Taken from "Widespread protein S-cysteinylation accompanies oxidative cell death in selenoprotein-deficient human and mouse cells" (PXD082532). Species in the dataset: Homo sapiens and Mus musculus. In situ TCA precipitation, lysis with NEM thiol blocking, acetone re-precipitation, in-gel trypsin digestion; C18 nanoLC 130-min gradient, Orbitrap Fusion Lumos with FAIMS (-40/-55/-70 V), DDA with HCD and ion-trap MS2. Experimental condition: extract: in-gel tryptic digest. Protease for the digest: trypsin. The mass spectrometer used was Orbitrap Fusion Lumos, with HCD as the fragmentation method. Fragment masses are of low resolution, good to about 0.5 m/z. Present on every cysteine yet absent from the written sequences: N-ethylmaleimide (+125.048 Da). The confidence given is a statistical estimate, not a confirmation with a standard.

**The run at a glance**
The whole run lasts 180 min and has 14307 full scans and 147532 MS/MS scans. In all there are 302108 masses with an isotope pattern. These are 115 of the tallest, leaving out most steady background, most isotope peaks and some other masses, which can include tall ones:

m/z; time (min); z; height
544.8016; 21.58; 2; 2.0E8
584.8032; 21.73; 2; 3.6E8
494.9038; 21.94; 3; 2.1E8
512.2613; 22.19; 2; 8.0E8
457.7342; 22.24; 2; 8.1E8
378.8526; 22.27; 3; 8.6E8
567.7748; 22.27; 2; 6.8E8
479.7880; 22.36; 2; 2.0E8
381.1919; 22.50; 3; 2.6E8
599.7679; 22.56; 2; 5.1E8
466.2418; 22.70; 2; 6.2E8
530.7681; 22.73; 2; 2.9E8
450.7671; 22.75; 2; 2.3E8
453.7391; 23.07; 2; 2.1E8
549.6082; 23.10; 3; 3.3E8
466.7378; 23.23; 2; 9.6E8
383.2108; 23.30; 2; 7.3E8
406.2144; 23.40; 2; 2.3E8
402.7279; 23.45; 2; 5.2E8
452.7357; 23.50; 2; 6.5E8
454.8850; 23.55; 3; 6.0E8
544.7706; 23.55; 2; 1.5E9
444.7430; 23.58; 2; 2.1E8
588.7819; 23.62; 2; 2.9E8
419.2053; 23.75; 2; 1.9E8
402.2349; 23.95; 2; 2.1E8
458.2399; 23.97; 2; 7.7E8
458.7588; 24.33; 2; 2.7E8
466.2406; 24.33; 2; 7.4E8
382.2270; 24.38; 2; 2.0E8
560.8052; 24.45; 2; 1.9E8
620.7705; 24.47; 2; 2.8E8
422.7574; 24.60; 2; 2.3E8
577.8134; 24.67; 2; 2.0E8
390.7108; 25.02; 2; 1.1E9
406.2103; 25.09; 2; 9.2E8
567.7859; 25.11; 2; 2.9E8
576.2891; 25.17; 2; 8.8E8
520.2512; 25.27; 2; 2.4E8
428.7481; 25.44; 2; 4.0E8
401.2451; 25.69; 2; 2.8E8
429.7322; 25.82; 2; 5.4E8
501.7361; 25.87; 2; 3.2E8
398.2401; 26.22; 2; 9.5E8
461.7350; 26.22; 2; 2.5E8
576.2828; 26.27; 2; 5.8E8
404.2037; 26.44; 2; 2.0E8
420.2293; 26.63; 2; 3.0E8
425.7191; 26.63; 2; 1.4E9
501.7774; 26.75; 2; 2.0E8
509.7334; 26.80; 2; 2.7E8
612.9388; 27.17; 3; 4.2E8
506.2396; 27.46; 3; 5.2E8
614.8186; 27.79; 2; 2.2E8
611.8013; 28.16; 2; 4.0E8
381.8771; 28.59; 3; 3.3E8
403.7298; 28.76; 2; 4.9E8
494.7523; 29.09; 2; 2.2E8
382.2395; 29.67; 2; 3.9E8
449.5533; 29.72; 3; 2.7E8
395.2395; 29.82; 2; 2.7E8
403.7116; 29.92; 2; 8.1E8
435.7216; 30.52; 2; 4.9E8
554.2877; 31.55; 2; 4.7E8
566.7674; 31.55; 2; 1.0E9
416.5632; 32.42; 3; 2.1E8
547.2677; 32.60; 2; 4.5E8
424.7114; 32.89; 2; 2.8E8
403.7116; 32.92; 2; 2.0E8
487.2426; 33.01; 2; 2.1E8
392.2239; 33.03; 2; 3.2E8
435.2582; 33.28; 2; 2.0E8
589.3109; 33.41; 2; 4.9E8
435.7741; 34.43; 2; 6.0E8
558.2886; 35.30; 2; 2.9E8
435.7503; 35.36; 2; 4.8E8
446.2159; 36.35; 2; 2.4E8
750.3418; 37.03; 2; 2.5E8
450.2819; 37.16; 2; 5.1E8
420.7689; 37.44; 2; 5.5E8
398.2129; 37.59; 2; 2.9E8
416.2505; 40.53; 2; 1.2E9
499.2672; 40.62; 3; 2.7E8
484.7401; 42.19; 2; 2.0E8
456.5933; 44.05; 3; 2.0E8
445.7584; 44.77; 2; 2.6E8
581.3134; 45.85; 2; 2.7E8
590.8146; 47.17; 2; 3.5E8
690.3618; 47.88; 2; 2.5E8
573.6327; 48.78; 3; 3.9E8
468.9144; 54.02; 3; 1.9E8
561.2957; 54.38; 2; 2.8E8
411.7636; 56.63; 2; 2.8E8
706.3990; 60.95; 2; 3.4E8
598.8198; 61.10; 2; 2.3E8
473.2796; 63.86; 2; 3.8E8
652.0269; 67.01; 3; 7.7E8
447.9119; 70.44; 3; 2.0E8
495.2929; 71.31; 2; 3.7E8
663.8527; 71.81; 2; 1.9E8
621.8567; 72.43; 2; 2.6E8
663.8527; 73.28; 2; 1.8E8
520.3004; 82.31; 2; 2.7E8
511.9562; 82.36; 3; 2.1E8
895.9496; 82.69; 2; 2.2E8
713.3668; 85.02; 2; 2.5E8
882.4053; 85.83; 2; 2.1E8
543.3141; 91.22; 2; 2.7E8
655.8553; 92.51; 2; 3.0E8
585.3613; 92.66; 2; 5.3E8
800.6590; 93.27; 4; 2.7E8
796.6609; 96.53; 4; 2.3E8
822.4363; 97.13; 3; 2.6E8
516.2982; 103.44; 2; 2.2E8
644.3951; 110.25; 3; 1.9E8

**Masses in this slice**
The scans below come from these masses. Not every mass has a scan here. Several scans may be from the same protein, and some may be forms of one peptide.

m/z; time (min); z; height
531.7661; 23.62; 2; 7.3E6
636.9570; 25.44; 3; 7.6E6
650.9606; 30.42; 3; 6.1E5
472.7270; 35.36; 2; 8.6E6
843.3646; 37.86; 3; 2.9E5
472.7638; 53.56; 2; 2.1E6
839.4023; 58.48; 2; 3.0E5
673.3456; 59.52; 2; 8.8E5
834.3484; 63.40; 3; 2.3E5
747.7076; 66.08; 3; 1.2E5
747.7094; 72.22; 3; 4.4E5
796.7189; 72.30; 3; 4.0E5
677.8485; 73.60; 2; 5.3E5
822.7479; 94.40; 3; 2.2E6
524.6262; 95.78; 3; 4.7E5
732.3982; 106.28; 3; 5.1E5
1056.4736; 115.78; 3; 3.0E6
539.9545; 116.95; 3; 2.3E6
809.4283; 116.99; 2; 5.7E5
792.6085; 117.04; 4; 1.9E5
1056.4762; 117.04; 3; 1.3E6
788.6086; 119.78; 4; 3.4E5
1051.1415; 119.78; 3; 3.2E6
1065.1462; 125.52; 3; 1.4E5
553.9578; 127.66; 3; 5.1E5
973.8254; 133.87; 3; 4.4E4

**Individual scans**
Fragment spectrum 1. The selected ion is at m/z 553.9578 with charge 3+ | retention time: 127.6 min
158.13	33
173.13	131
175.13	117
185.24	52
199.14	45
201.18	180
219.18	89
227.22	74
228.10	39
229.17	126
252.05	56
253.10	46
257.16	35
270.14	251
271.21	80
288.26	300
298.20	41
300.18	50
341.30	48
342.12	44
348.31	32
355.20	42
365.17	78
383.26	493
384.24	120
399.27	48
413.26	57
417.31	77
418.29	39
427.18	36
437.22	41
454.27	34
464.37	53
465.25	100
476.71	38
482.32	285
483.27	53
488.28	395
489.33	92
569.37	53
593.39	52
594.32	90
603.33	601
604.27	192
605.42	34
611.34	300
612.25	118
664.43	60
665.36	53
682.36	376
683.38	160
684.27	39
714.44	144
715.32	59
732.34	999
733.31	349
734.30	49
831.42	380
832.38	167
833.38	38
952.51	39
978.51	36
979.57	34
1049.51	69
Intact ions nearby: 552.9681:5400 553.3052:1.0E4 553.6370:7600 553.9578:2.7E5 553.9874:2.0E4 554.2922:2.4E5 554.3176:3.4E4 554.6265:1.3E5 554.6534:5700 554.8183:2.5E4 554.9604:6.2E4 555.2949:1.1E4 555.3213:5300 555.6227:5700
Fragment matches: 732.34 (y6+) | 603.33 (y5+) | 383.26 (b3+) | 488.28 (y4+) | 831.42 (y7+) | 682.36 (b6+) | 733.31 (y6+ iso1) | 611.34 (b5+) | 288.26 (y2+) | 482.32 (b4+) | 270.14 (b2+) | 604.27 (y5+ iso1) | 832.38 (y7+ iso1) | 683.38 (b6+ iso1) | 714.44 (y6-H2O+) | 384.24 (b3+ iso1) | 612.25 (b5+ iso1) | 175.13 (y1+) | 465.25 (b4-NH3+ or b8++) | 489.33 (y4+ iso1) | 594.32 (b5-NH3+) | 365.17 (b3-H2O+) | 417.31 (y3+) | 1049.51 (y9+) | 664.43 (b6-H2O+) | 464.37 (b4-H2O+) | 483.27 (b4+ iso1) | 593.39 (b5-H2O+) | 399.27 (y3-H2O+) | 355.20 (a3+) | 978.51 (y8+) | 454.27 (a4+) | 158.13 (y1-NH3+)
Proposed sequence: [+42.0106]-LNLVEAFVEDAELR
Posterior probability: 80%

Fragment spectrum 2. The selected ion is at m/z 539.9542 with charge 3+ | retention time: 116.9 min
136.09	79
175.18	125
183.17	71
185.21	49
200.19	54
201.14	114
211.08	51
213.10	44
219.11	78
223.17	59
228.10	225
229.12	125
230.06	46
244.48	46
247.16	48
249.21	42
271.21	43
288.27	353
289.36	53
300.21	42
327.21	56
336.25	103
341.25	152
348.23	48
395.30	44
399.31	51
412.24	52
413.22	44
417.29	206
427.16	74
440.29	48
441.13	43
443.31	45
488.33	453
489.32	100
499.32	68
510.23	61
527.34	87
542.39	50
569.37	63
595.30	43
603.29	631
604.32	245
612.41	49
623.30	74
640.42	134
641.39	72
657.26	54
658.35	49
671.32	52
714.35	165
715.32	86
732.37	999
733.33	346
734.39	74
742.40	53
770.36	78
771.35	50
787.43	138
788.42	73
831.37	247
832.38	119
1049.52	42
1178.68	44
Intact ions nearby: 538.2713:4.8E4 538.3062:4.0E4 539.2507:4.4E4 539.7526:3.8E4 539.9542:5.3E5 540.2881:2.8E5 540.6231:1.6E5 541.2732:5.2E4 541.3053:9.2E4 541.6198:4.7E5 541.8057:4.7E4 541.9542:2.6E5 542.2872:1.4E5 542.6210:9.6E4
Fragment matches: 732.37 (y6+) | 603.29 (y5+) | 488.33 (y4+) | 288.27 (y2+) | 733.33 (y6+ iso1) | 831.37 (y7+) | 604.32 (y5+ iso1) | 228.10 (b2+) | 417.29 (y3+) | 714.35 (y6-H2O+) | 341.25 (b3+) | 787.43 (b7+) | 640.42 (b6+) | 175.18 (y1+) | 832.38 (y7+ iso1) | 489.32 (y4+ iso1) | 788.42 (b7+ iso1) | 641.39 (b6+ iso1) | 499.32 (b9-H2O++) | 569.37 (b5+) | 200.19 (a2+) | 399.31 (y3-H2O+) | 612.41 (a6+) | 440.29 (b4+) | 1178.68 (y10+) | 271.21 (y2-NH3+) | 1049.52 (y9+)
Proposed sequence: LNLVEAFVEDAELR
Posterior probability: 99%

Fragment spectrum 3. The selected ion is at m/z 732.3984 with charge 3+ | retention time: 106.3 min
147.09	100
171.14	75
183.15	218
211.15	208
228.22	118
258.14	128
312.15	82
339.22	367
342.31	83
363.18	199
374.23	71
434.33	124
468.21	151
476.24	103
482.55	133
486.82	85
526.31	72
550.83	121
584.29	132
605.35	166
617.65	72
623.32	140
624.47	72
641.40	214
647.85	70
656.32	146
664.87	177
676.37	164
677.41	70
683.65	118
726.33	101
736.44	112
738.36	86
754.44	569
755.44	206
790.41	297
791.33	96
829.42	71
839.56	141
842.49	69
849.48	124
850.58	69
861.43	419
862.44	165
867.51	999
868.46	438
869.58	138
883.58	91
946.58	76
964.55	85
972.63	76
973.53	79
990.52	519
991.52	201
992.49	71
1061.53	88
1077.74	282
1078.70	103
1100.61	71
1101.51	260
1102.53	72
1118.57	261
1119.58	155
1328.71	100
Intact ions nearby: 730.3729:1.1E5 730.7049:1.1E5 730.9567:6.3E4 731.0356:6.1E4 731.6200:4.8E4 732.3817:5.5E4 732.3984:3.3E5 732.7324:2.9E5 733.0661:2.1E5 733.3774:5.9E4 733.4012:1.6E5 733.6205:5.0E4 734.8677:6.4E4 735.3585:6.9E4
Fragment matches: 867.51 (b7+) | 754.44 (b6+) | 990.52 (y9+) | 868.46 (b7+ iso1) | 861.43 (y8+) | 790.41 (y7+) | 1077.74 (b9+) | 1118.57 (y10+) | 1101.51 (y10-NH3+) | 641.40 (b5+) | 755.44 (b6+ iso1) | 991.52 (y9+ iso1) | 363.18 (y3+) | 664.87 (y12++) | 605.35 (y5+) | 862.44 (y8+ iso1) | 676.37 (y6+) | 1119.58 (y10+ iso1) | 839.56 (a7+) | 623.32 (b5-H2O+) | 258.14 (y2-H2O+) | 849.48 (b7-H2O+) | 434.33 (b7++) | 550.83 (y10-H2O++) | 736.44 (b6-H2O+) | 476.24 (y4+) | 1078.70 (b9+ iso1) | 147.09 (y1+) | 1328.71 (y12+) | 791.33 (y7+ iso1) | 964.55 (b8+) | 486.82 (y9-H2O++) | 973.53 (y9-NH3+) | 946.58 (b8-H2O+) | 171.14 (b1+) | 526.31 (b4+) | 624.47 (b5-H2O+ iso1) | 1102.53 (y10-NH3+ iso1) | 1100.61 (y10-H2O+) | 677.41 (y6+ iso1)
Proposed sequence: [+42.0106]-KLELDILPLQEANAELSEK
Posterior probability: 90%

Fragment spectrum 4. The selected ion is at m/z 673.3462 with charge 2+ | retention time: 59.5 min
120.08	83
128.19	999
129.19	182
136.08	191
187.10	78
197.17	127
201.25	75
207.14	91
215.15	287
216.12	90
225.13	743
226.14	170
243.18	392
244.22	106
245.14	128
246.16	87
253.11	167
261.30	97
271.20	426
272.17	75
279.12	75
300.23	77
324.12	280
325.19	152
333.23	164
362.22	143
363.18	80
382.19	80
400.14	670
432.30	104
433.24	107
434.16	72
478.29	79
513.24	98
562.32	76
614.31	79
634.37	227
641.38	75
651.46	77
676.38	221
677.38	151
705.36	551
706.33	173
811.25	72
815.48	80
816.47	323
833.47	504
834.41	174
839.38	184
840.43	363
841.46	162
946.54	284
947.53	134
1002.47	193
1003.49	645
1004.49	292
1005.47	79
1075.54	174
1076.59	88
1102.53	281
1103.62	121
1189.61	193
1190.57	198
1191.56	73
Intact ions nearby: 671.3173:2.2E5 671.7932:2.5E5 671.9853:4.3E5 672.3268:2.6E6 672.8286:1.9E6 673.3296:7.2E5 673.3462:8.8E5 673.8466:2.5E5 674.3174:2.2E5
Fragment matches: 128.19 (a1+) | 400.14 (b3+) | 705.36 (y7+) | 833.47 (y8+) | 271.20 (b2+) | 243.18 (a2+) | 946.54 (y9+) | 634.37 (y6+) | 1190.57 (y11+) | 1075.54 (y10+) | 834.41 (y8+ iso1) | 706.33 (y7+ iso1) | 253.11 (b2-H2O+) | 333.23 (y3+) | 947.53 (y9+ iso1) | 432.30 (y4+) | 513.24 (b4+) | 1076.59 (y10+ iso1) | 246.16 (y2+) | 382.19 (b3-H2O+) | 641.38 (b5+) | 1191.56 (y11+ iso1)
Proposed sequence: [+42.0106]-LDELQASDVSVK
Posterior probability: 80%

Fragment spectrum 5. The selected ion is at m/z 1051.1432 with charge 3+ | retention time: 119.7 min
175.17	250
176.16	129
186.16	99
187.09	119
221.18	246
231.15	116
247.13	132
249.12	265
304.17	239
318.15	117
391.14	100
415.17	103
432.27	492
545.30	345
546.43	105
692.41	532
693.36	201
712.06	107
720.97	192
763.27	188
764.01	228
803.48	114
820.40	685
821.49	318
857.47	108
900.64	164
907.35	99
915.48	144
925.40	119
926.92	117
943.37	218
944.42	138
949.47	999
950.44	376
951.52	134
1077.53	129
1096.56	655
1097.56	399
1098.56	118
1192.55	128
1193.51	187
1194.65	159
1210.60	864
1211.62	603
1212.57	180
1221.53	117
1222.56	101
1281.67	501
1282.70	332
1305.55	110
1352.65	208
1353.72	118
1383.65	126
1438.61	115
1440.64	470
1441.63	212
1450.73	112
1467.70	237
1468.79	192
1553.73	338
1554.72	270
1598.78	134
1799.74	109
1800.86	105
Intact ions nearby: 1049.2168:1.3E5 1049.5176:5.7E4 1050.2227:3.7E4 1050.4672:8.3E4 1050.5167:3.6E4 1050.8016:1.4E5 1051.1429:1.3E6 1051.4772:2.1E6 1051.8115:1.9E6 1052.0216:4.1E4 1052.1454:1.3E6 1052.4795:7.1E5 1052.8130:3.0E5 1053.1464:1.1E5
Fragment matches: 949.47 (y7+) | 1210.60 (y9+) | 820.40 (y6+) | 1096.56 (y8+) | 1211.62 (y9+ iso1) | 692.41 (y5+) | 1281.67 (y10+) | 432.27 (y3+) | 1440.64 (b12+) | 1097.56 (y8+ iso1) | 950.44 (y7+ iso1) | 545.30 (y4+) | 1553.73 (b13+) | 1282.70 (y10+ iso1) | 821.49 (y6+ iso1) | 1554.72 (b13+ iso1) | 249.12 (b2+) | 175.17 (y1+) | 221.18 (a2+) | 304.17 (y2+) | 1467.70 (y12+) | 943.37 (b7+) | 1441.63 (b12+ iso1) | 1352.65 (y11+) | 693.36 (y5+ iso1) | 1468.79 (y12+ iso1) | 720.97 (b12++) | 1193.51 (y9-NH3+) | 900.64 (b15++) | 1194.65 (y9-NH3+ iso1) | 944.42 (b7+ iso1) | 1598.78 (y13+) | 1192.55 (y9-H2O+) | 1383.65 (b11+) | 925.40 (b7-H2O+) | 1353.72 (y11+ iso1) | 1221.53 (b21-H2O++) | 926.92 (b16-H2O++) | 231.15 (b2-H2O+) | 803.48 (y6-NH3+) | 1450.73 (y12-NH3+) | 1799.74 (b15+) | 546.43 (y4+ iso1) | 1800.86 (b15+ iso1) | 415.17 (y3-NH3+)
Proposed sequence: FTLDCTHPVEDGIMDAANFEQFLQER
Posterior probability: 99%

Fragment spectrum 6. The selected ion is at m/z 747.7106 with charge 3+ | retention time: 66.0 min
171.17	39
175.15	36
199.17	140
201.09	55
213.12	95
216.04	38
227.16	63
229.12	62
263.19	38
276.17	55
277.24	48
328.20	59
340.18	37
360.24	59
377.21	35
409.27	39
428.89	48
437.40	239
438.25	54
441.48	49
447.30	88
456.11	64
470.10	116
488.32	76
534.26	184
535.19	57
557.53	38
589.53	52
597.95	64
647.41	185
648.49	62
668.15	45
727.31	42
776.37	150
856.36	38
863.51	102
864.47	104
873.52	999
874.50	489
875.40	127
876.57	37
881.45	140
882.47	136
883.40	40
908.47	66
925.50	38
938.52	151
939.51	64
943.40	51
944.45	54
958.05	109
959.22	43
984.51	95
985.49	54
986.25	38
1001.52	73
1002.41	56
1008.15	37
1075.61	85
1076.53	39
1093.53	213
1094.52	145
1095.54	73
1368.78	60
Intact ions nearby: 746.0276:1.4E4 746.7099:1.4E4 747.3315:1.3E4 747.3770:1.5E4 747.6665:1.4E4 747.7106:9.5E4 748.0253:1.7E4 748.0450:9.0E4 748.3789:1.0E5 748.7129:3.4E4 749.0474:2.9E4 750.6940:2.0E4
Fragment matches: 873.52 (y9+) | 874.50 (y9+ iso1) | 437.40 (y9++) | 1093.53 (b11+) | 647.41 (y7+) | 534.26 (y6+) | 776.37 (y8+) | 1094.52 (b11+ iso1) | 199.17 (b2+) | 881.45 (b9+) | 864.47 (b9-NH3+) | 863.51 (b9-H2O+) | 984.51 (y10-NH3+) | 447.30 (y5+) | 1075.61 (b11-H2O+) | 1001.52 (y10+) | 908.47 (y18++) | 648.49 (y7+ iso1) | 1368.78 (b13+) | 535.19 (y6+ iso1) | 1002.41 (y10+ iso1) | 985.49 (y10-NH3+ iso1) | 409.27 (b4-NH3+) | 171.17 (a2+) | 340.18 (b7++) | 175.15 (y1+)
Proposed sequence: [+42.0106]-VGVKPVGSDPDFQPELSGAGSR
Posterior probability: 99%

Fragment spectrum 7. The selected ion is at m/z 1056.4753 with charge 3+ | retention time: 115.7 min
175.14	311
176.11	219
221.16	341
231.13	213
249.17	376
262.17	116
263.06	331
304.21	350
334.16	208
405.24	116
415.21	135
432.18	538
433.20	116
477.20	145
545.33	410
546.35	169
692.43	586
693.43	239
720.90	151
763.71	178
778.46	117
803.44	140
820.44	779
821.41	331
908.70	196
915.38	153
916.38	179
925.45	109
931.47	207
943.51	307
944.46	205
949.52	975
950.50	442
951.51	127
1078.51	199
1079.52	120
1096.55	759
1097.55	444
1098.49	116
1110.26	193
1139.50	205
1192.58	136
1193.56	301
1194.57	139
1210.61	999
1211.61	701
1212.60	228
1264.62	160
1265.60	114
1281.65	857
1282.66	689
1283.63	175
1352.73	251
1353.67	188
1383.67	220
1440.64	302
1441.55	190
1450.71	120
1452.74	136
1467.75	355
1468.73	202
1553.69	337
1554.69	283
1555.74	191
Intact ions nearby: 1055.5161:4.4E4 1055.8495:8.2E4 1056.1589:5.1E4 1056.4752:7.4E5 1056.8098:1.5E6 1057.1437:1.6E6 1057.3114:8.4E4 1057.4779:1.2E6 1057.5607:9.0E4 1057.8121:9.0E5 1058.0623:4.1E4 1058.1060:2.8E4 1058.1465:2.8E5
Against scan 5, this peptide measures about 16.00 Da heavier. The peaks in common include that scan's y5+, y6+, y7+, y8+, y9+, y10+, y11+ and y12+. Moved by the same mass, divided by the ion's charge: that scan's b15++ to 908.70.
Fragment matches: 1210.61 (y9+) | 949.52 (y7+) | 1281.65 (y10+) | 820.44 (y6+) | 1096.55 (y8+) | 1211.61 (y9+ iso1) | 1282.66 (y10+ iso1) | 692.43 (y5+) | 432.18 (y3+) | 1097.55 (y8+ iso1) | 545.33 (y4+) | 249.17 (b2+) | 1467.75 (y12+) | 304.21 (y2+) | 221.16 (a2+) | 1553.69 (b13+) | 821.41 (y6+ iso1) | 175.14 (y1+) | 943.51 (b7+) | 1440.64 (b12+) | 1193.56 (y9-NH3+) | 1554.69 (b13+ iso1) | 1352.73 (y11+) | 693.43 (y5+ iso1) | 1383.67 (b11+) | 231.13 (b2-H2O+) | 334.16 (a3+) | 931.47 (y7-H2O+) | 1139.50 (b9+) | 944.46 (b7+ iso1) | 1468.73 (y12+ iso1) | 1078.51 (y8-H2O+) | 908.70 (b15++) | 1110.26 (b19++) | 1441.55 (b12+ iso1) | 1353.67 (y11+ iso1) | 546.35 (y4+ iso1) | 1264.62 (y10-NH3+) | 915.38 (a7+) | 720.90 (b12++) | 477.20 (b4+) | 803.44 (y6-NH3+) | 1194.57 (y9-NH3+ iso1) | 1192.58 (y9-H2O+) | 415.21 (y3-NH3+) | 1450.71 (y12-NH3+) | 433.20 (y3+ iso1) | 1265.60 (y10-NH3+ iso1) | 925.45 (b7-H2O+)
Proposed sequence: FTLDCTHPVEDGIM[+15.9949]DAANFEQFLQER
Posterior probability: 99%

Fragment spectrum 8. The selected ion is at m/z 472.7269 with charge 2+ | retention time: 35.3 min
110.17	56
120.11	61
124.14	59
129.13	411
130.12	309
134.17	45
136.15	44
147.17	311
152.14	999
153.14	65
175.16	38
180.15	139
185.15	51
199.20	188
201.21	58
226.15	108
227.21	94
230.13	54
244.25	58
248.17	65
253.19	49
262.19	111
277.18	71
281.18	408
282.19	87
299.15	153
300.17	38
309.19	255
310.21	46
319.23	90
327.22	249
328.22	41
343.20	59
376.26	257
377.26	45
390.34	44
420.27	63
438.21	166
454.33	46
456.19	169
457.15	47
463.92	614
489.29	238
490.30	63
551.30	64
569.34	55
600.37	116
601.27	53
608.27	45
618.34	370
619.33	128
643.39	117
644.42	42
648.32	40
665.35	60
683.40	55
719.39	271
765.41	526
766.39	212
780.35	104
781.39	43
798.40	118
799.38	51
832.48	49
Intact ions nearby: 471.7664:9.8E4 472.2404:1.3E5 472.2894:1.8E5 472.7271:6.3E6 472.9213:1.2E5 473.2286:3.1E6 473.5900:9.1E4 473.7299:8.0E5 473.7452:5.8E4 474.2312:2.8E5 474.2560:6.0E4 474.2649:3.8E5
Fragment matches: 152.14 (a1+) | 463.92 (precursor-H2O++) | 765.41 (y7+) | 129.13 (y1-H2O+) | 618.34 (y6+) | 147.17 (y1+) | 376.26 (y4+) | 309.19 (b2-H2O+) | 327.22 (b2+) | 489.29 (y5+) | 766.39 (y7+ iso1) | 456.19 (b3+) | 438.21 (b3-H2O+) | 299.15 (a2+) | 180.15 (b1+) | 619.33 (y6+ iso1) | 798.40 (b7+) | 600.37 (y6-H2O+) | 262.19 (y2+) | 780.35 (b7-H2O+) | 319.23 (y3+) | 551.30 (b4-H2O+) | 490.30 (y5+ iso1) | 120.11 (F immonium) | 665.35 (b6-H2O+) | 244.25 (y2-H2O+) | 110.17 (H immonium) | 569.34 (b4+) | 683.40 (b6+) | 799.38 (b7+ iso1) | 457.15 (b3+ iso1) | 377.26 (y4+ iso1) | 608.27 (b5-H2O+) | 781.39 (b7-H2O+ iso1)
Proposed sequence: [+42.0106]-HFELGGDK
Posterior probability: 75%

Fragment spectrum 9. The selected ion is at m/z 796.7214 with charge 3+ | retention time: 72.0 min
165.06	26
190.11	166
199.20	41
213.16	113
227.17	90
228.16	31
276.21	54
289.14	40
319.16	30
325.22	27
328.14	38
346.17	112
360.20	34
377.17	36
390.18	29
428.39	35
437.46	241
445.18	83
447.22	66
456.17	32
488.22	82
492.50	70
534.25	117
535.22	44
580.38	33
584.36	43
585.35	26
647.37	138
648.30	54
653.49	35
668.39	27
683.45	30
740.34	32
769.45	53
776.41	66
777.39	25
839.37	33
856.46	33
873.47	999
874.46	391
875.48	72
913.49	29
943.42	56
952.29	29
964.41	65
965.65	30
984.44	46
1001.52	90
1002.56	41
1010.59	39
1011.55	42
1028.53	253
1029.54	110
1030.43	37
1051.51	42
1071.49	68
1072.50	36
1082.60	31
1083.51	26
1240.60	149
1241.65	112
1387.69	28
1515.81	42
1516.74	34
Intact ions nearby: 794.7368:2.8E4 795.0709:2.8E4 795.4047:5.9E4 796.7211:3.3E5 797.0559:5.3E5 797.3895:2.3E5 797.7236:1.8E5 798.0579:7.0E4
Compared with scan 6, this peptide measures about 147.03 Da heavier. Shared peaks include that scan's y5+, y6+, y7+, y8+, y9+, y9++ and y10+. Moved by the same mass: scan 6's b2+ to 346.17 (b3+ here), b9+ to 1028.53 (b10+ here), b11+ to 1240.60 (b12+ here), b13+ to 1515.81 (b14+ here).
Fragment matches: 873.47 (y9+) | 874.46 (y9+ iso1) | 1028.53 (b10+) | 437.46 (y9++) | 190.11 (b1+) | 1240.60 (b12+) | 647.37 (y7+) | 534.25 (y6+) | 1241.65 (b12+ iso1) | 346.17 (b3+) | 1029.54 (b10+ iso1) | 1001.52 (y10+) | 445.18 (b4+) | 776.41 (y8+) | 447.22 (y5+) | 648.30 (y7+ iso1) | 769.45 (b7+) | 535.22 (y6+ iso1) | 1011.55 (b10-NH3+) | 1515.81 (b14+) | 1002.56 (y10+ iso1) | 289.14 (b2+) | 1010.59 (b10-H2O+) | 328.14 (b3-H2O+) | 1516.74 (b14+ iso1) | 856.46 (y9-NH3+) | 319.16 (y3+) | 390.18 (y4+) | 913.49 (b9+) | 1387.69 (b13+) | 777.39 (y8+ iso1)
Proposed sequence: [+42.0106]-M[+15.9949]VGVKPVGSDPDFQPELSGAGSR
Posterior probability: 99%

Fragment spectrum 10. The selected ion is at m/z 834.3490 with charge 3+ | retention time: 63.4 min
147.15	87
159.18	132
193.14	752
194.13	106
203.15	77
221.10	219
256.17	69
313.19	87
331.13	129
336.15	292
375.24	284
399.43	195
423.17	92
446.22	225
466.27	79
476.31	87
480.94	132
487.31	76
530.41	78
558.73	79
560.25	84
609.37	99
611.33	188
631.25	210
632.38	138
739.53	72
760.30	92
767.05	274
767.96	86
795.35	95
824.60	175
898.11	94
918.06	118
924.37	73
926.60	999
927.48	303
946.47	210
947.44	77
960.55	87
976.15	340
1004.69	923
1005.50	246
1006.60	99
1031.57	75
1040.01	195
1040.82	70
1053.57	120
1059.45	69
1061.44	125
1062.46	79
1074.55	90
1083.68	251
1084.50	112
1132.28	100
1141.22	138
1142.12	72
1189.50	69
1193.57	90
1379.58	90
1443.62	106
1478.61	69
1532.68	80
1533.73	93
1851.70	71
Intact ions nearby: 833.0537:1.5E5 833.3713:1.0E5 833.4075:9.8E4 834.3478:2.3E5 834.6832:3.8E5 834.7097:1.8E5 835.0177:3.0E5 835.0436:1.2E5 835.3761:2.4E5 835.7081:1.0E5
Fragment matches: 926.60 (y16++) | 1004.69 (y18++) | 193.14 (a2+) | 976.15 (y17++) | 336.15 (b3+) | 375.24 (y2+) | 767.05 (y13++) | 1083.68 (y20++) | 446.22 (y3+) | 221.10 (b2+) | 631.25 (y5+) | 946.47 (y7+) | 1040.01 (y19++) | 824.60 (y14++) | 1141.22 (y21++) | 159.18 (W immonium) | 1061.44 (y8+) | 898.11 (y15++) | 1533.73 (y13+ iso1) | 760.30 (y6+) | 423.17 (b4+) | 1074.55 (y20-H2O++) | 147.15 (y1+) | 560.25 (y4+) | 1532.68 (y13+) | 466.27 (a5+) | 1062.46 (y8+ iso1) | 947.44 (y7+ iso1) | 203.15 (b2-H2O+) | 1851.70 (y16+) | 1189.50 (y9+)
Proposed sequence: GYDSAGVGFDGGNDKDWEANACK
Posterior probability: 99%

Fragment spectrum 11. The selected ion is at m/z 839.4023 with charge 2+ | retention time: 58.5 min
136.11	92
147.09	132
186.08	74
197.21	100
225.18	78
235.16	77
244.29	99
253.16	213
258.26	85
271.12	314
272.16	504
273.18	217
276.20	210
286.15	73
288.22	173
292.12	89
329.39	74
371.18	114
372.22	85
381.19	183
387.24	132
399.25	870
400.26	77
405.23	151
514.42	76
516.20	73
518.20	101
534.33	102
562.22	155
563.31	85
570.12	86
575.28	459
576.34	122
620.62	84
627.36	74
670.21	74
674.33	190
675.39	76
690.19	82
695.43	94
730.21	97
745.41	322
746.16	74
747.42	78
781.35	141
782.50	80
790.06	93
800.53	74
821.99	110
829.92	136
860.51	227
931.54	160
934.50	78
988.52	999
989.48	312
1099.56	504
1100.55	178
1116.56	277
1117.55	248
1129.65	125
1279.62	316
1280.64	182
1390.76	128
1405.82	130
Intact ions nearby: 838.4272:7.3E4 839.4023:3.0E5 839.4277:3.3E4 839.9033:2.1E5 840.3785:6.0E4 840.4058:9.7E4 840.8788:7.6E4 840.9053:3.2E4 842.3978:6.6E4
Fragment matches: 988.52 (y10+) | 399.25 (b3+) | 1099.56 (y11-NH3+) | 575.28 (y5+) | 745.41 (y7+) | 1279.62 (y12+) | 271.12 (b2+) | 989.48 (y10+ iso1) | 1116.56 (y11+) | 1117.55 (y11+ iso1) | 860.51 (y8+) | 253.16 (b2-H2O+) | 276.20 (y2+) | 674.33 (y6+) | 381.19 (b3-H2O+) | 1280.64 (y12+ iso1) | 1100.55 (y11-NH3+ iso1) | 931.54 (y9+) | 562.22 (b4+) | 405.23 (y3+) | 147.09 (y1+) | 387.24 (y3-H2O+) | 576.34 (y5+ iso1) | 371.18 (a3+) | 534.33 (a4+) | 518.20 (y4+) | 730.21 (b6-NH3+) | 695.43 (y13-H2O++) | 136.11 (Y immonium) | 690.19 (b5+) | 747.42 (b6+) | 400.26 (b3+ iso1) | 675.39 (y6+ iso1) | 800.53 (b7-H2O+)
Proposed sequence: [+42.0106]-IDQYQGADAVGLEEK
Posterior probability: 75%

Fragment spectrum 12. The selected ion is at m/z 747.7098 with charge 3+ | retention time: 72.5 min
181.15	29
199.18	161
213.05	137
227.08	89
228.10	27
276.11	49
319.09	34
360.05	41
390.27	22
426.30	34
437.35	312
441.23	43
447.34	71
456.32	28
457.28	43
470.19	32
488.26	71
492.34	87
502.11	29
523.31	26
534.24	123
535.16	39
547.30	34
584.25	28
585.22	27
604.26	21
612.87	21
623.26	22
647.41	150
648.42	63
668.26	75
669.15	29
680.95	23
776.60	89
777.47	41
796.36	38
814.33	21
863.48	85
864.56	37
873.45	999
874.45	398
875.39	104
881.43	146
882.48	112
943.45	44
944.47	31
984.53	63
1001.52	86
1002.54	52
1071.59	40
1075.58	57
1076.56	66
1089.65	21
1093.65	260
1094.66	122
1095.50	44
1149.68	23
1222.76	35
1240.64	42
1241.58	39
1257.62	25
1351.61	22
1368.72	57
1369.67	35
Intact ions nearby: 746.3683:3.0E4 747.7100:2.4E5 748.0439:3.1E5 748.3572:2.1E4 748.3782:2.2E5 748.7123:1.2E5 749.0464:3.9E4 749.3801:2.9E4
Same precursor as scan 6, but 7 min later. Shared peaks include scan 6's b13+, y5+, y6+, y7+, y8+, y9+, y9++ and y10+.
Fragment matches: 873.45 (y9+) | 874.45 (y9+ iso1) | 437.35 (y9++) | 1093.65 (b11+) | 199.18 (b2+) | 647.41 (y7+) | 881.43 (b9+) | 534.24 (y6+) | 1094.66 (b11+ iso1) | 776.60 (y8+) | 1001.52 (y10+) | 863.48 (b9-H2O+) | 447.34 (y5+) | 1076.56 (b11-NH3+) | 648.42 (y7+ iso1) | 984.53 (y10-NH3+) | 1368.72 (b13+) | 1075.58 (b11-H2O+) | 1002.54 (y10+ iso1) | 1240.64 (b12+) | 777.47 (y8+ iso1) | 535.16 (y6+ iso1) | 1241.58 (b12+ iso1) | 1369.67 (b13+ iso1) | 547.30 (b11++) | 426.30 (b4+) | 181.15 (b2-H2O+) | 523.31 (b5+) | 680.95 (y13++) | 390.27 (y4+)
Proposed sequence: [+42.0106]-VGVKPVGSDPDFQPELSGAGSR
Posterior probability: 99%

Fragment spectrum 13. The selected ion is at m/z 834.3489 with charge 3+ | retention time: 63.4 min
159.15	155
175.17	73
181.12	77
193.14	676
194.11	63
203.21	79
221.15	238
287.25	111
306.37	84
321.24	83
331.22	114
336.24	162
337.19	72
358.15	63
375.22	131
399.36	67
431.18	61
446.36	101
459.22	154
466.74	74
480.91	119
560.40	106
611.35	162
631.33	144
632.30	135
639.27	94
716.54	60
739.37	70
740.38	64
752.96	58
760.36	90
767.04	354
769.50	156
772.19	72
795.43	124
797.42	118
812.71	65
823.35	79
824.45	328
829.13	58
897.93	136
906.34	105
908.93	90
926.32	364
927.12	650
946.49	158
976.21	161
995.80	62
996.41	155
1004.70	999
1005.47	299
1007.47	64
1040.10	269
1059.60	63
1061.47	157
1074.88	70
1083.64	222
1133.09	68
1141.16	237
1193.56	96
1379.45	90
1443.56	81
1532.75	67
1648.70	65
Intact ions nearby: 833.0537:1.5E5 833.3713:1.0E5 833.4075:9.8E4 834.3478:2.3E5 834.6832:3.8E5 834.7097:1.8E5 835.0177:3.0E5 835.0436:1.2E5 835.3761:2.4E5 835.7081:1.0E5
Same precursor as scan 10 and at about the same time. Shared peaks include that scan's y14++, y15++, y16++, y17++, y18++, y19++, y20++ and y21++.
Fragment matches: 1004.70 (y18++) | 193.14 (a2+) | 926.32 (y16++) | 767.04 (y13++) | 824.45 (y14++) | 1040.10 (y19++) | 221.15 (b2+) | 1141.16 (y21++) | 1083.64 (y20++) | 336.24 (b3+) | 976.21 (y17++) | 946.49 (y7+) | 1061.47 (y8+) | 769.50 (b16-H2O++) | 159.15 (W immonium) | 631.33 (y5+) | 897.93 (y15++) | 375.22 (y2+) | 560.40 (y4+) | 446.36 (y3+) | 760.36 (y6+) | 203.21 (b2-H2O+) | 1532.75 (y13+) | 358.15 (y2-NH3+)
Proposed sequence: GYDSAGVGFDGGNDKDWEANACK
Posterior probability: 99%

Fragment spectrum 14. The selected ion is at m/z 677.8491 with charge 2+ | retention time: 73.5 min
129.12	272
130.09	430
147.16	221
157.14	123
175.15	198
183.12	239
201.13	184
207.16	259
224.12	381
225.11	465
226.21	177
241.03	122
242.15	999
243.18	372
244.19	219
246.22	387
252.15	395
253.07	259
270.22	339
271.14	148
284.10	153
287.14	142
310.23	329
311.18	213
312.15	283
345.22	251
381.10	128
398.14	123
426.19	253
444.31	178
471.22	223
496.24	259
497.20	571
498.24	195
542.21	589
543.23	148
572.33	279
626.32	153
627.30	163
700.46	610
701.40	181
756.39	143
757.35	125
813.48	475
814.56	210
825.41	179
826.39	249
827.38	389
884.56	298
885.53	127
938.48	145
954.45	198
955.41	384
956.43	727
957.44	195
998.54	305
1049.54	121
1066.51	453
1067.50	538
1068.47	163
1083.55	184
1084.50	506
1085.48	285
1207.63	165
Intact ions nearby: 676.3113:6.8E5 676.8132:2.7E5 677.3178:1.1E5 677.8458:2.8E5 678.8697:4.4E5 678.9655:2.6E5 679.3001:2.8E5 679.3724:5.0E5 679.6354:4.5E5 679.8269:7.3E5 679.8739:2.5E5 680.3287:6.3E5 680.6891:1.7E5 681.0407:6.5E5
Fragment matches: 700.46 (y6+) | 542.21 (b4+) | 813.48 (y7+) | 246.22 (y2+) | 998.54 (y9+) | 884.56 (y8+) | 572.33 (y5+) | 426.19 (y4-H2O+) | 345.22 (y3+) | 471.22 (b3+) | 814.56 (y7+ iso1) | 175.15 (y1+) | 201.13 (a1+) | 701.40 (y6+ iso1) | 444.31 (y4+) | 627.30 (a5+) | 543.23 (b4+ iso1) | 885.53 (y8+ iso1) | 157.14 (y1-H2O+)
Proposed sequence: CQNALQQVVAR
Posterior probability: 99%

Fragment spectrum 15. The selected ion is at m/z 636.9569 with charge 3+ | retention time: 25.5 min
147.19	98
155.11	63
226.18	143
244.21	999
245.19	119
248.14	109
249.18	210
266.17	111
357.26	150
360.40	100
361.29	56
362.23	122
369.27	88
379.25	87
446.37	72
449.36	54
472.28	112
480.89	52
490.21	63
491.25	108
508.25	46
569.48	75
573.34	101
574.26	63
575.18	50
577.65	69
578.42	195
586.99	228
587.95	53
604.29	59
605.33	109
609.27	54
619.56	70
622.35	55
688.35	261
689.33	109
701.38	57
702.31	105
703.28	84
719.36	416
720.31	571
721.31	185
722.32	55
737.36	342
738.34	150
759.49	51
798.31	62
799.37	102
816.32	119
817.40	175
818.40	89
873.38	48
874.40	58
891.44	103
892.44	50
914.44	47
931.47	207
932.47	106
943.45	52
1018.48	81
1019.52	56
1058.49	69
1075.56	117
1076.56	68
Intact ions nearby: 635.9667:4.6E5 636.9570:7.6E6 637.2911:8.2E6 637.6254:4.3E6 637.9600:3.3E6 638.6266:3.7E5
Fragment matches: 244.21 (y2+) | 720.31 (b6-NH3+) | 719.36 (b13++ or b6-H2O+) | 737.36 (b6+) | 688.35 (y6+) | 586.99 (y11++) | 249.18 (b2-NH3+) | 931.47 (y8+) | 721.31 (b6-NH3+ iso1) | 817.40 (y7+) | 738.34 (b6+ iso1) | 357.26 (y3+) | 226.18 (y2-H2O+) | 362.23 (b3-NH3+) | 816.32 (b7-H2O+) | 1075.56 (y10+) | 472.28 (y4+) | 266.17 (b2+) | 248.14 (b2-H2O+) | 605.33 (b5-NH3+) | 689.33 (y6+ iso1) | 491.25 (b4-NH3+) | 932.47 (y8+ iso1) | 891.44 (b8+) | 799.37 (y7-H2O+) | 573.34 (y5+) | 147.19 (y1+) | 818.40 (y7+ iso1) | 369.27 (b6++) | 379.25 (b3+) | 1018.48 (y9+) | 446.37 (b8++) | 1058.49 (y10-NH3+) | 1076.56 (y10+ iso1) | 604.29 (b5-H2O+) | 874.40 (b8-NH3+) | 701.38 (y13++) | 1019.52 (y9+ iso1) | 622.35 (b5+) | 480.89 (b9-H2O++) | 892.44 (b8+ iso1) | 914.44 (y8-NH3+) | 508.25 (b4+)
Proposed sequence: QHLENDPGSNEDTDIPK
Posterior probability: 99%

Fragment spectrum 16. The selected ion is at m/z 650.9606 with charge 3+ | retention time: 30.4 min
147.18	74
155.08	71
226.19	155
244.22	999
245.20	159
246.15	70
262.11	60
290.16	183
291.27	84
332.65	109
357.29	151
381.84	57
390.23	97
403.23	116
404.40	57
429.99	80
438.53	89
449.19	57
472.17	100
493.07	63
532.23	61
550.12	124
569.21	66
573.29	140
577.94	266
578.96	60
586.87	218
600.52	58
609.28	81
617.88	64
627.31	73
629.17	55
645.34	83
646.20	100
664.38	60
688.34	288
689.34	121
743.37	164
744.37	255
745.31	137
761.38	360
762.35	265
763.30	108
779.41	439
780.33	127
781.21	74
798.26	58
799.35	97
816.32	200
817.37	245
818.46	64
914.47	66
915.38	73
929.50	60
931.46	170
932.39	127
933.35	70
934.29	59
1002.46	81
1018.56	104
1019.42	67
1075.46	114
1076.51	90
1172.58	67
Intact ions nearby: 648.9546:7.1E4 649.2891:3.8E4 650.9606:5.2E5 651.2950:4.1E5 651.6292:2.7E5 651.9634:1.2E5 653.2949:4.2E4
Compared with scan 15, the neutral mass is about 42.01 Da heavier. Shared peaks include scan 15's y4+, y5+, y6+, y7+, y8+, y9+, y10+ and y11++. Shifted by that mass, divided by the ion's charge: that scan's b4+ to 550.12, b5+ to 664.38, b6+ to 779.41, b6++ to 390.23.
Fragment matches: 244.22 (y2+) | 779.41 (b6+) | 761.38 (b6-H2O+) | 688.34 (y6+) | 577.94 (y11-H2O++) | 817.37 (y7+) | 586.87 (y11++) | 290.16 (b2-H2O+) | 931.46 (y8+) | 226.19 (y2-H2O+) | 357.29 (y3+) | 573.29 (y5+) | 780.33 (b6+ iso1) | 932.39 (y8+ iso1) | 550.12 (b4+) | 689.34 (y6+ iso1) | 403.23 (b3-H2O+) | 1075.46 (y10+) | 332.65 (b5++) | 1018.56 (y9+) | 472.17 (y4+) | 646.20 (b5-H2O+) | 799.35 (y7-H2O+) | 390.23 (b6++) | 1076.51 (y10+ iso1) | 645.34 (precursor-H2O+++) | 1002.46 (b9-H2O+) | 147.18 (y1+) | 915.38 (b8-H2O+) | 1019.42 (y9+ iso1) | 1172.58 (y11+) | 914.47 (y8-NH3+) | 818.46 (y7+ iso1) | 532.23 (b4-H2O+) | 664.38 (b5+) | 798.26 (b14++)
Proposed sequence: [+42.0106]-QHLENDPGSNEDTDIPK
Posterior probability: 85%

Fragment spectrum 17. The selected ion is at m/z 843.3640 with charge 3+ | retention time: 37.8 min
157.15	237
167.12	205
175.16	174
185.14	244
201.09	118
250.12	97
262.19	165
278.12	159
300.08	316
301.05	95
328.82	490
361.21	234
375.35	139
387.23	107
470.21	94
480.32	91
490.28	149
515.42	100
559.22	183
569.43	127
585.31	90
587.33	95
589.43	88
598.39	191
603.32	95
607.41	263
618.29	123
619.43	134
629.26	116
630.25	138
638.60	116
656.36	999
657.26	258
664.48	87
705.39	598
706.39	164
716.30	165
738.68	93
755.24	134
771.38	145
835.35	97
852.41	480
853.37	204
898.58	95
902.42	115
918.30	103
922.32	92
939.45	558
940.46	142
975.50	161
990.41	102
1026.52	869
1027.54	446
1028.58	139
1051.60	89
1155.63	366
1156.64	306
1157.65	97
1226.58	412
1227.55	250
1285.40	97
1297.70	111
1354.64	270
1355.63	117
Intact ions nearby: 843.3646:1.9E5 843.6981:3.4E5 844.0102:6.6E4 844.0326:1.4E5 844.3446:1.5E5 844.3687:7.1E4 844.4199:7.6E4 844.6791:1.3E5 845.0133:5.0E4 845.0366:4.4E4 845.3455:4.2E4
Fragment matches: 1026.52 (y9+) | 705.39 (y6+) | 939.45 (y8+) | 852.41 (y7+) | 1027.54 (y9+ iso1) | 1226.58 (y11+) | 1155.63 (y10+) | 300.08 (b3+) | 1156.64 (y10+ iso1) | 1354.64 (y13+) | 607.41 (b13-H2O++) | 1227.55 (y11+ iso1) | 185.14 (b2+) | 157.15 (a2+ or y1-H2O+) | 361.21 (y3+) | 167.12 (b2-H2O+) | 853.37 (y7+ iso1) | 175.16 (y1+) | 262.19 (y2+) | 716.30 (b7+) | 706.39 (y6+ iso1) | 490.28 (y4+) | 940.46 (y8+ iso1) | 755.24 (b8-H2O+) | 618.29 (y5+) | 1355.63 (y13+ iso1) | 629.26 (b6+) | 902.42 (b9+) | 1297.70 (y12+) | 387.23 (b4+) | 470.21 (y8++)
Proposed sequence: [+42.0106]-AADSQNSGEGNTGAAESSFSQEVSR
Posterior probability: 70%

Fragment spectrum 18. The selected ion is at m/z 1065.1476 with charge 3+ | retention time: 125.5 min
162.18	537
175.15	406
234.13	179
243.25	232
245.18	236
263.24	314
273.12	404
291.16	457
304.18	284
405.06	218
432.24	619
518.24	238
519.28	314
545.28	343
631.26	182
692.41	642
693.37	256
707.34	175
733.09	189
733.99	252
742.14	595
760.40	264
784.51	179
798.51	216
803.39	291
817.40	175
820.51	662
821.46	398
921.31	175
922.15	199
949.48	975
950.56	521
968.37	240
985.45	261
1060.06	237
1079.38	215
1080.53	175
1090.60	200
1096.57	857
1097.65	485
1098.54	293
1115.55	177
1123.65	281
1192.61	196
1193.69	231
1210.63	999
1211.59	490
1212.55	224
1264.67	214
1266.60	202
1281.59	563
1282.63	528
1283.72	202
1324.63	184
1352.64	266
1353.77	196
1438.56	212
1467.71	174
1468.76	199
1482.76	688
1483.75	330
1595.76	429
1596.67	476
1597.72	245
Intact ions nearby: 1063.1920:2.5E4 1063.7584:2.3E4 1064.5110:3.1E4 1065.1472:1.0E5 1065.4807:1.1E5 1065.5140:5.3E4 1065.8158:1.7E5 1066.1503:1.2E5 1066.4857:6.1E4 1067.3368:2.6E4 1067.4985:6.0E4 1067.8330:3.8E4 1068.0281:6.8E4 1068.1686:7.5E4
Fragment matches: 1210.63 (y9+) | 949.48 (y7+) | 1096.57 (y8+) | 1482.76 (b12+) | 820.51 (y6+) | 692.41 (y5+) | 432.24 (y3+) | 742.14 (b12++) | 1281.59 (y10+) | 162.18 (a1+) | 1282.63 (y10+ iso1) | 950.56 (y7+ iso1) | 1211.59 (y9+ iso1) | 1097.65 (y8+ iso1) | 1596.67 (b13+ iso1) | 291.16 (b2+) | 1595.76 (b13+) | 175.15 (y1+) | 273.12 (b2-H2O+ or y4++) | 821.46 (y6+ iso1) | 545.28 (y4+) | 1483.75 (b12+ iso1) | 263.24 (a2+) | 519.28 (b4+) | 803.39 (y6-NH3+) | 304.18 (y2+) | 1352.64 (y11+) | 985.45 (b7+) | 693.37 (y5+ iso1) | 968.37 (b7-NH3+ or y24+++) | 798.51 (b13++) | 1264.67 (y10-NH3+) | 1468.76 (y12+ iso1) | 1192.61 (y9-H2O+) | 1353.77 (y11+ iso1) | 921.31 (b15++) | 1467.71 (y12+)
Proposed sequence: [+42.0106]-FTLDCTHPVEDGIMDAANFEQFLQER
Posterior probability: 50%

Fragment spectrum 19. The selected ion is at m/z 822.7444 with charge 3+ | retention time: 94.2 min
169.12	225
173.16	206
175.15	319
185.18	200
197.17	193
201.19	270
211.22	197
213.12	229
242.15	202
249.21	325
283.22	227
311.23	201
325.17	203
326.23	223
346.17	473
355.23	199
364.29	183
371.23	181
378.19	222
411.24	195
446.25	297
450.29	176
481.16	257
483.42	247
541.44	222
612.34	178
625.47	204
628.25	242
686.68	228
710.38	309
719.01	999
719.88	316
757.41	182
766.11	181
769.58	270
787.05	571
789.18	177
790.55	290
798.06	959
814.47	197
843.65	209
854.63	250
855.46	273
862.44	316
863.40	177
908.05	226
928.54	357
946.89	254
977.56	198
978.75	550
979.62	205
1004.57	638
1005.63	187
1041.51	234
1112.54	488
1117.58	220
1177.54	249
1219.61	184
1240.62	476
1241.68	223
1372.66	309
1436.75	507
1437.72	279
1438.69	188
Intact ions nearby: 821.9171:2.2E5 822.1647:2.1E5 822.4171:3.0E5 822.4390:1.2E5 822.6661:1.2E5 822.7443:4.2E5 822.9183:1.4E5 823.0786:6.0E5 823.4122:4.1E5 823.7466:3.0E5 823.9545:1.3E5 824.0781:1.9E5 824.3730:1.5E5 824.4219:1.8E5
Fragment matches: 719.01 (y12++) | 798.06 (y14++) | 978.75 (y17++) | 1436.75 (y12+) | 1112.54 (y9+) | 1240.62 (y10+) | 346.17 (b3-H2O+) | 175.15 (y1+) | 1437.72 (y12+ iso1) | 201.19 (b2+) | 769.58 (y13++) | 854.63 (y15++) | 1177.54 (y20++) | 1041.51 (y8+) | 283.22 (y4++) | 1241.68 (y10+ iso1) | 173.16 (a2+) | 364.29 (b3+) | 612.34 (b5+) | 450.29 (y3+)
Proposed sequence: ISYFTFIGTPVQATNM[+15.9949]NDFKR
Posterior probability: 99%

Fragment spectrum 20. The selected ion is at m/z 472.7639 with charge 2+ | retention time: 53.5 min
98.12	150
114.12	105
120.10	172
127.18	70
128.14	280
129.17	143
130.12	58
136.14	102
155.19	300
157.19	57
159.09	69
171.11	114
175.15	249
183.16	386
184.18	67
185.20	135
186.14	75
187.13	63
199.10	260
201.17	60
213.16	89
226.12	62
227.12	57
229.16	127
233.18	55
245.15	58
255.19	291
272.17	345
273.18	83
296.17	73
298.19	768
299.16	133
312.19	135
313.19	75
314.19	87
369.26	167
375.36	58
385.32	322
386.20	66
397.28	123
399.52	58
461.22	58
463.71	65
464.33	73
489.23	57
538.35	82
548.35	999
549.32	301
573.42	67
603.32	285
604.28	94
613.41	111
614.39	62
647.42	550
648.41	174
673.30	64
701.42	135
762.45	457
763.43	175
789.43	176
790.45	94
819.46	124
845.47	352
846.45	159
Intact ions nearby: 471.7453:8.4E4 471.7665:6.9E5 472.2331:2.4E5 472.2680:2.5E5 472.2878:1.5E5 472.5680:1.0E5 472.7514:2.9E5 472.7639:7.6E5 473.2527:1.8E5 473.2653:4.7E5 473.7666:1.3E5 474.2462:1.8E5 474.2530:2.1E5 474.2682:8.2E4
Fragment matches: 548.35 (y4+) | 298.19 (b3+) | 647.42 (y5+) | 385.32 (y3+) | 549.32 (y4+ iso1) | 648.41 (y5+ iso1) | 369.26 (a4+) | 185.20 (b2+) | 397.28 (b4+) | 114.12 (b1+) | 136.14 (Y immonium) | 386.20 (y3+ iso1) | 157.19 (a2+)
Proposed sequence: [+42.0106]-AAIVYHTK
Posterior probability: 85%

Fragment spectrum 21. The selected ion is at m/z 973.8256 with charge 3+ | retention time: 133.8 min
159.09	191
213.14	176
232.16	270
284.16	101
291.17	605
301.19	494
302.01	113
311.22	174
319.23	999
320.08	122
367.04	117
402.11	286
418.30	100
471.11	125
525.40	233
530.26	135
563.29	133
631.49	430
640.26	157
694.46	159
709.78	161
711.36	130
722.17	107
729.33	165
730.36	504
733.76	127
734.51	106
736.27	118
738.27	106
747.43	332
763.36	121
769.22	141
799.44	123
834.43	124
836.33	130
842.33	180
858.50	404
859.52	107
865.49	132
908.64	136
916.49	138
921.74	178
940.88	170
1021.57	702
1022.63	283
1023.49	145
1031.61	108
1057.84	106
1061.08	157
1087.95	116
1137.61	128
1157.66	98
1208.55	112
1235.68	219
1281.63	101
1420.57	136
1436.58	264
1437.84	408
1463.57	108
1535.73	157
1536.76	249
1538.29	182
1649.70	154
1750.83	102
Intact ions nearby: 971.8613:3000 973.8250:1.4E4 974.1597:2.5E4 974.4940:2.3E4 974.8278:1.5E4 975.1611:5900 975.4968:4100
Fragment matches: 319.23 (b2+) | 1021.57 (y9+) | 291.17 (a2+) | 730.36 (y7+) | 301.19 (b2-H2O+) | 631.49 (y6+) | 858.50 (y8+) | 747.43 (b7+) | 402.11 (y4+) | 1022.63 (y9+ iso1) | 232.16 (y2+) | 1436.58 (y12+) | 159.09 (W immonium) | 729.33 (b7-H2O+) | 1535.73 (y13+) | 530.26 (y5+) | 1137.61 (y20++) | 1031.61 (b18++) | 859.52 (y8+ iso1) | 418.30 (b3+)
Proposed sequence: [+42.0106]-EFVGGNTPNVLTLVDNWYQVTQGIGR
Posterior probability: 85%

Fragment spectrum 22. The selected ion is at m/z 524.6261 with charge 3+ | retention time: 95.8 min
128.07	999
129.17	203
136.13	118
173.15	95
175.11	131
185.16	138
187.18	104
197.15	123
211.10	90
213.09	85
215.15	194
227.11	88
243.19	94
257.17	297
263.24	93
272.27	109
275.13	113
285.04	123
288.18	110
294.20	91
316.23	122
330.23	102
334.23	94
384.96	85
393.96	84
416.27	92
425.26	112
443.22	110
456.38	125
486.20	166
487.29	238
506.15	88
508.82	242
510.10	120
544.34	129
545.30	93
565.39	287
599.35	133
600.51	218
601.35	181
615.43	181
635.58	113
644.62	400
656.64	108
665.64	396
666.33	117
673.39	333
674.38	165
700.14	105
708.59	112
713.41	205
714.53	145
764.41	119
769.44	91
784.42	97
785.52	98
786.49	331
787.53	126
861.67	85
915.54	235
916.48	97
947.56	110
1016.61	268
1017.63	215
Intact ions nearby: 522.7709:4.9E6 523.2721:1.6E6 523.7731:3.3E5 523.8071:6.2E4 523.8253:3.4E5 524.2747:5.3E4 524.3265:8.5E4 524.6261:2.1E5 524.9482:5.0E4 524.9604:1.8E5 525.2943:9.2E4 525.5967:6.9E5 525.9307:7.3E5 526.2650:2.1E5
Fragment matches: 128.07 (a1+) | 644.62 (y11++) | 673.39 (y5+) | 786.49 (y6+) | 257.17 (a2+) | 565.39 (y9++) | 1016.61 (y8+) | 508.82 (y8++) | 915.54 (y7+) | 1017.63 (y8+ iso1) | 713.41 (b12++) | 674.38 (y5+ iso1) | 544.34 (y4+) | 787.53 (y6+ iso1) | 635.58 (b11++ or y11-H2O++) | 425.26 (b4-H2O+) | 443.22 (b4+) | 916.48 (y7+ iso1) | 416.27 (y3+) | 393.96 (y6++ or b7++)
Proposed sequence: [+42.0106]-LESALTELEQLRK
Posterior probability: 75%

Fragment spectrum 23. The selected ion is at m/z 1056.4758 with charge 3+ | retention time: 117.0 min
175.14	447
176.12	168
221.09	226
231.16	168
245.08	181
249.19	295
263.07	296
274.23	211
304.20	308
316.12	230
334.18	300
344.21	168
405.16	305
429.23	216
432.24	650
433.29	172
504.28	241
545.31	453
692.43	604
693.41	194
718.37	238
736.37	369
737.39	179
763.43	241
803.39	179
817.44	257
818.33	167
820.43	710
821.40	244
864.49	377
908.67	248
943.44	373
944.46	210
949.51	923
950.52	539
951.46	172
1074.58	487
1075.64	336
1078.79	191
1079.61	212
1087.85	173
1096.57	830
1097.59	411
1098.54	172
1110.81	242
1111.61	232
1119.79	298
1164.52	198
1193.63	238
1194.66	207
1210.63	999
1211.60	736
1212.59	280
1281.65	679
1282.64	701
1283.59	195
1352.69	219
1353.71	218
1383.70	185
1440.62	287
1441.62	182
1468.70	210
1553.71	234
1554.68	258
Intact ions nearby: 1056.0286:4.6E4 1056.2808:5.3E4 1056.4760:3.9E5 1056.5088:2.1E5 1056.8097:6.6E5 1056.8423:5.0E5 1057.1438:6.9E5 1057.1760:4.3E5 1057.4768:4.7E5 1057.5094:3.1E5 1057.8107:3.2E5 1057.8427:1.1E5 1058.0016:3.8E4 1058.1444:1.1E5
Same precursor as scan 7. The peaks in common include scan 7's y4+, y5+, y6+, y7+, y8+, y9+, y10+ and y11+.
Fragment matches: 1210.63 (y9+) | 949.51 (y7+) | 1096.57 (y8+) | 1211.60 (y9+ iso1) | 820.43 (y6+) | 1281.65 (y10+) | 432.24 (y3+) | 692.43 (y5+) | 545.31 (y4+) | 175.14 (y1+) | 1097.59 (y8+ iso1) | 864.49 (y14++) | 943.44 (b7+) | 304.20 (y2+) | 334.18 (a3+) | 249.19 (b2+) | 1440.62 (b12+) | 1554.68 (b13+ iso1) | 908.67 (b15++) | 821.40 (y6+ iso1) | 1193.63 (y9-NH3+) | 1553.71 (b13+) | 221.09 (a2+) | 1352.69 (y11+) | 1353.71 (y11+ iso1) | 1079.61 (y8-NH3+) | 944.46 (b7+ iso1) | 1194.66 (y9-NH3+ iso1) | 693.41 (y5+ iso1) | 1383.70 (b11+) | 1441.62 (b12+ iso1) | 803.39 (y6-NH3+) | 433.29 (y3+ iso1) | 231.16 (b2-H2O+) | 344.21 (b3-H2O+)
Proposed sequence: FTLDCTHPVEDGIM[+15.9949]DAANFEQFLQER
Posterior probability: 99%

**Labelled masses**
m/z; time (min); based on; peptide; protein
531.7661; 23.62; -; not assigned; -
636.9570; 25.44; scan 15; QHLENDPGSNEDTDIPK; TXNL1
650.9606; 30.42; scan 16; [+42.0106]-QHLENDPGSNEDTDIPK; TXNL1
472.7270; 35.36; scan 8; [+42.0106]-HFELGGDK (uncertain); RPL36AL (or a close relative), if the peptide is right
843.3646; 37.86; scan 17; [+42.0106]-AADSQNSGEGNTGAAESSFSQEVSR (uncertain); TPR, if the peptide is right
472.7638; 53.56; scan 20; [+42.0106]-AAIVYHTK; NUFIP2
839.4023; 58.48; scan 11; [+42.0106]-IDQYQGADAVGLEEK (uncertain); TXNL1, if the peptide is right
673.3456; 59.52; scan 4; [+42.0106]-LDELQASDVSVK (uncertain); TPR, if the peptide is right
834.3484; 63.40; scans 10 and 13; GYDSAGVGFDGGNDKDWEANACK; GFPT1
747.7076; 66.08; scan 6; [+42.0106]-VGVKPVGSDPDFQPELSGAGSR; TXNL1
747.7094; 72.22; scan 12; [+42.0106]-VGVKPVGSDPDFQPELSGAGSR; TXNL1
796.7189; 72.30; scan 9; [+42.0106]-M[+15.9949]VGVKPVGSDPDFQPELSGAGSR; TXNL1
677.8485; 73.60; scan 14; CQNALQQVVAR; GFPT1
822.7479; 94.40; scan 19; ISYFTFIGTPVQATNM[+15.9949]NDFKR; TXNL1
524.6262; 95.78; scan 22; [+42.0106]-LESALTELEQLRK (uncertain); TPR, if the peptide is right
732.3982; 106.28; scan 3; [+42.0106]-KLELDILPLQEANAELSEK; TPR
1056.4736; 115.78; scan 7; FTLDCTHPVEDGIM[+15.9949]DAANFEQFLQER; RPL22
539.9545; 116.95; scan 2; LNLVEAFVEDAELR; MSH2
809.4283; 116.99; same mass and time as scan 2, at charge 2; LNLVEAFVEDAELR; MSH2
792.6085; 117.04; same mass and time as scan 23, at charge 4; FTLDCTHPVEDGIM[+15.9949]DAANFEQFLQER; RPL22
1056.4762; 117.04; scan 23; FTLDCTHPVEDGIM[+15.9949]DAANFEQFLQER; RPL22
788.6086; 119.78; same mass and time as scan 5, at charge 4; FTLDCTHPVEDGIMDAANFEQFLQER; RPL22
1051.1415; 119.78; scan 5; FTLDCTHPVEDGIMDAANFEQFLQER; RPL22
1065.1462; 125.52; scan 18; [+42.0106]-FTLDCTHPVEDGIMDAANFEQFLQER (only a guess); RPL22, if the peptide is right
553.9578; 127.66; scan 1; [+42.0106]-LNLVEAFVEDAELR (uncertain); MSH2, if the peptide is right
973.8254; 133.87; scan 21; [+42.0106]-EFVGGNTPNVLTLVDNWYQVTQGIGR; APOL2

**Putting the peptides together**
- Scans 6, 9, 12, 15, 16 and 19: 4 peptides of Thioredoxin-like protein 1 (TXNL1, O43396, Homo sapiens). These scans cover residues 1-23, 105-121 and 260-280 of its 289 residues. Scan 11 may belong here too.
- Scans 10, 13 and 14: 2 peptides of Glutamine--fructose-6-phosphate aminotransferase [isomerizing] 1 (GFPT1, Q06210, Homo sapiens). These scans cover residues 34-56 and 620-630 of its 699 residues.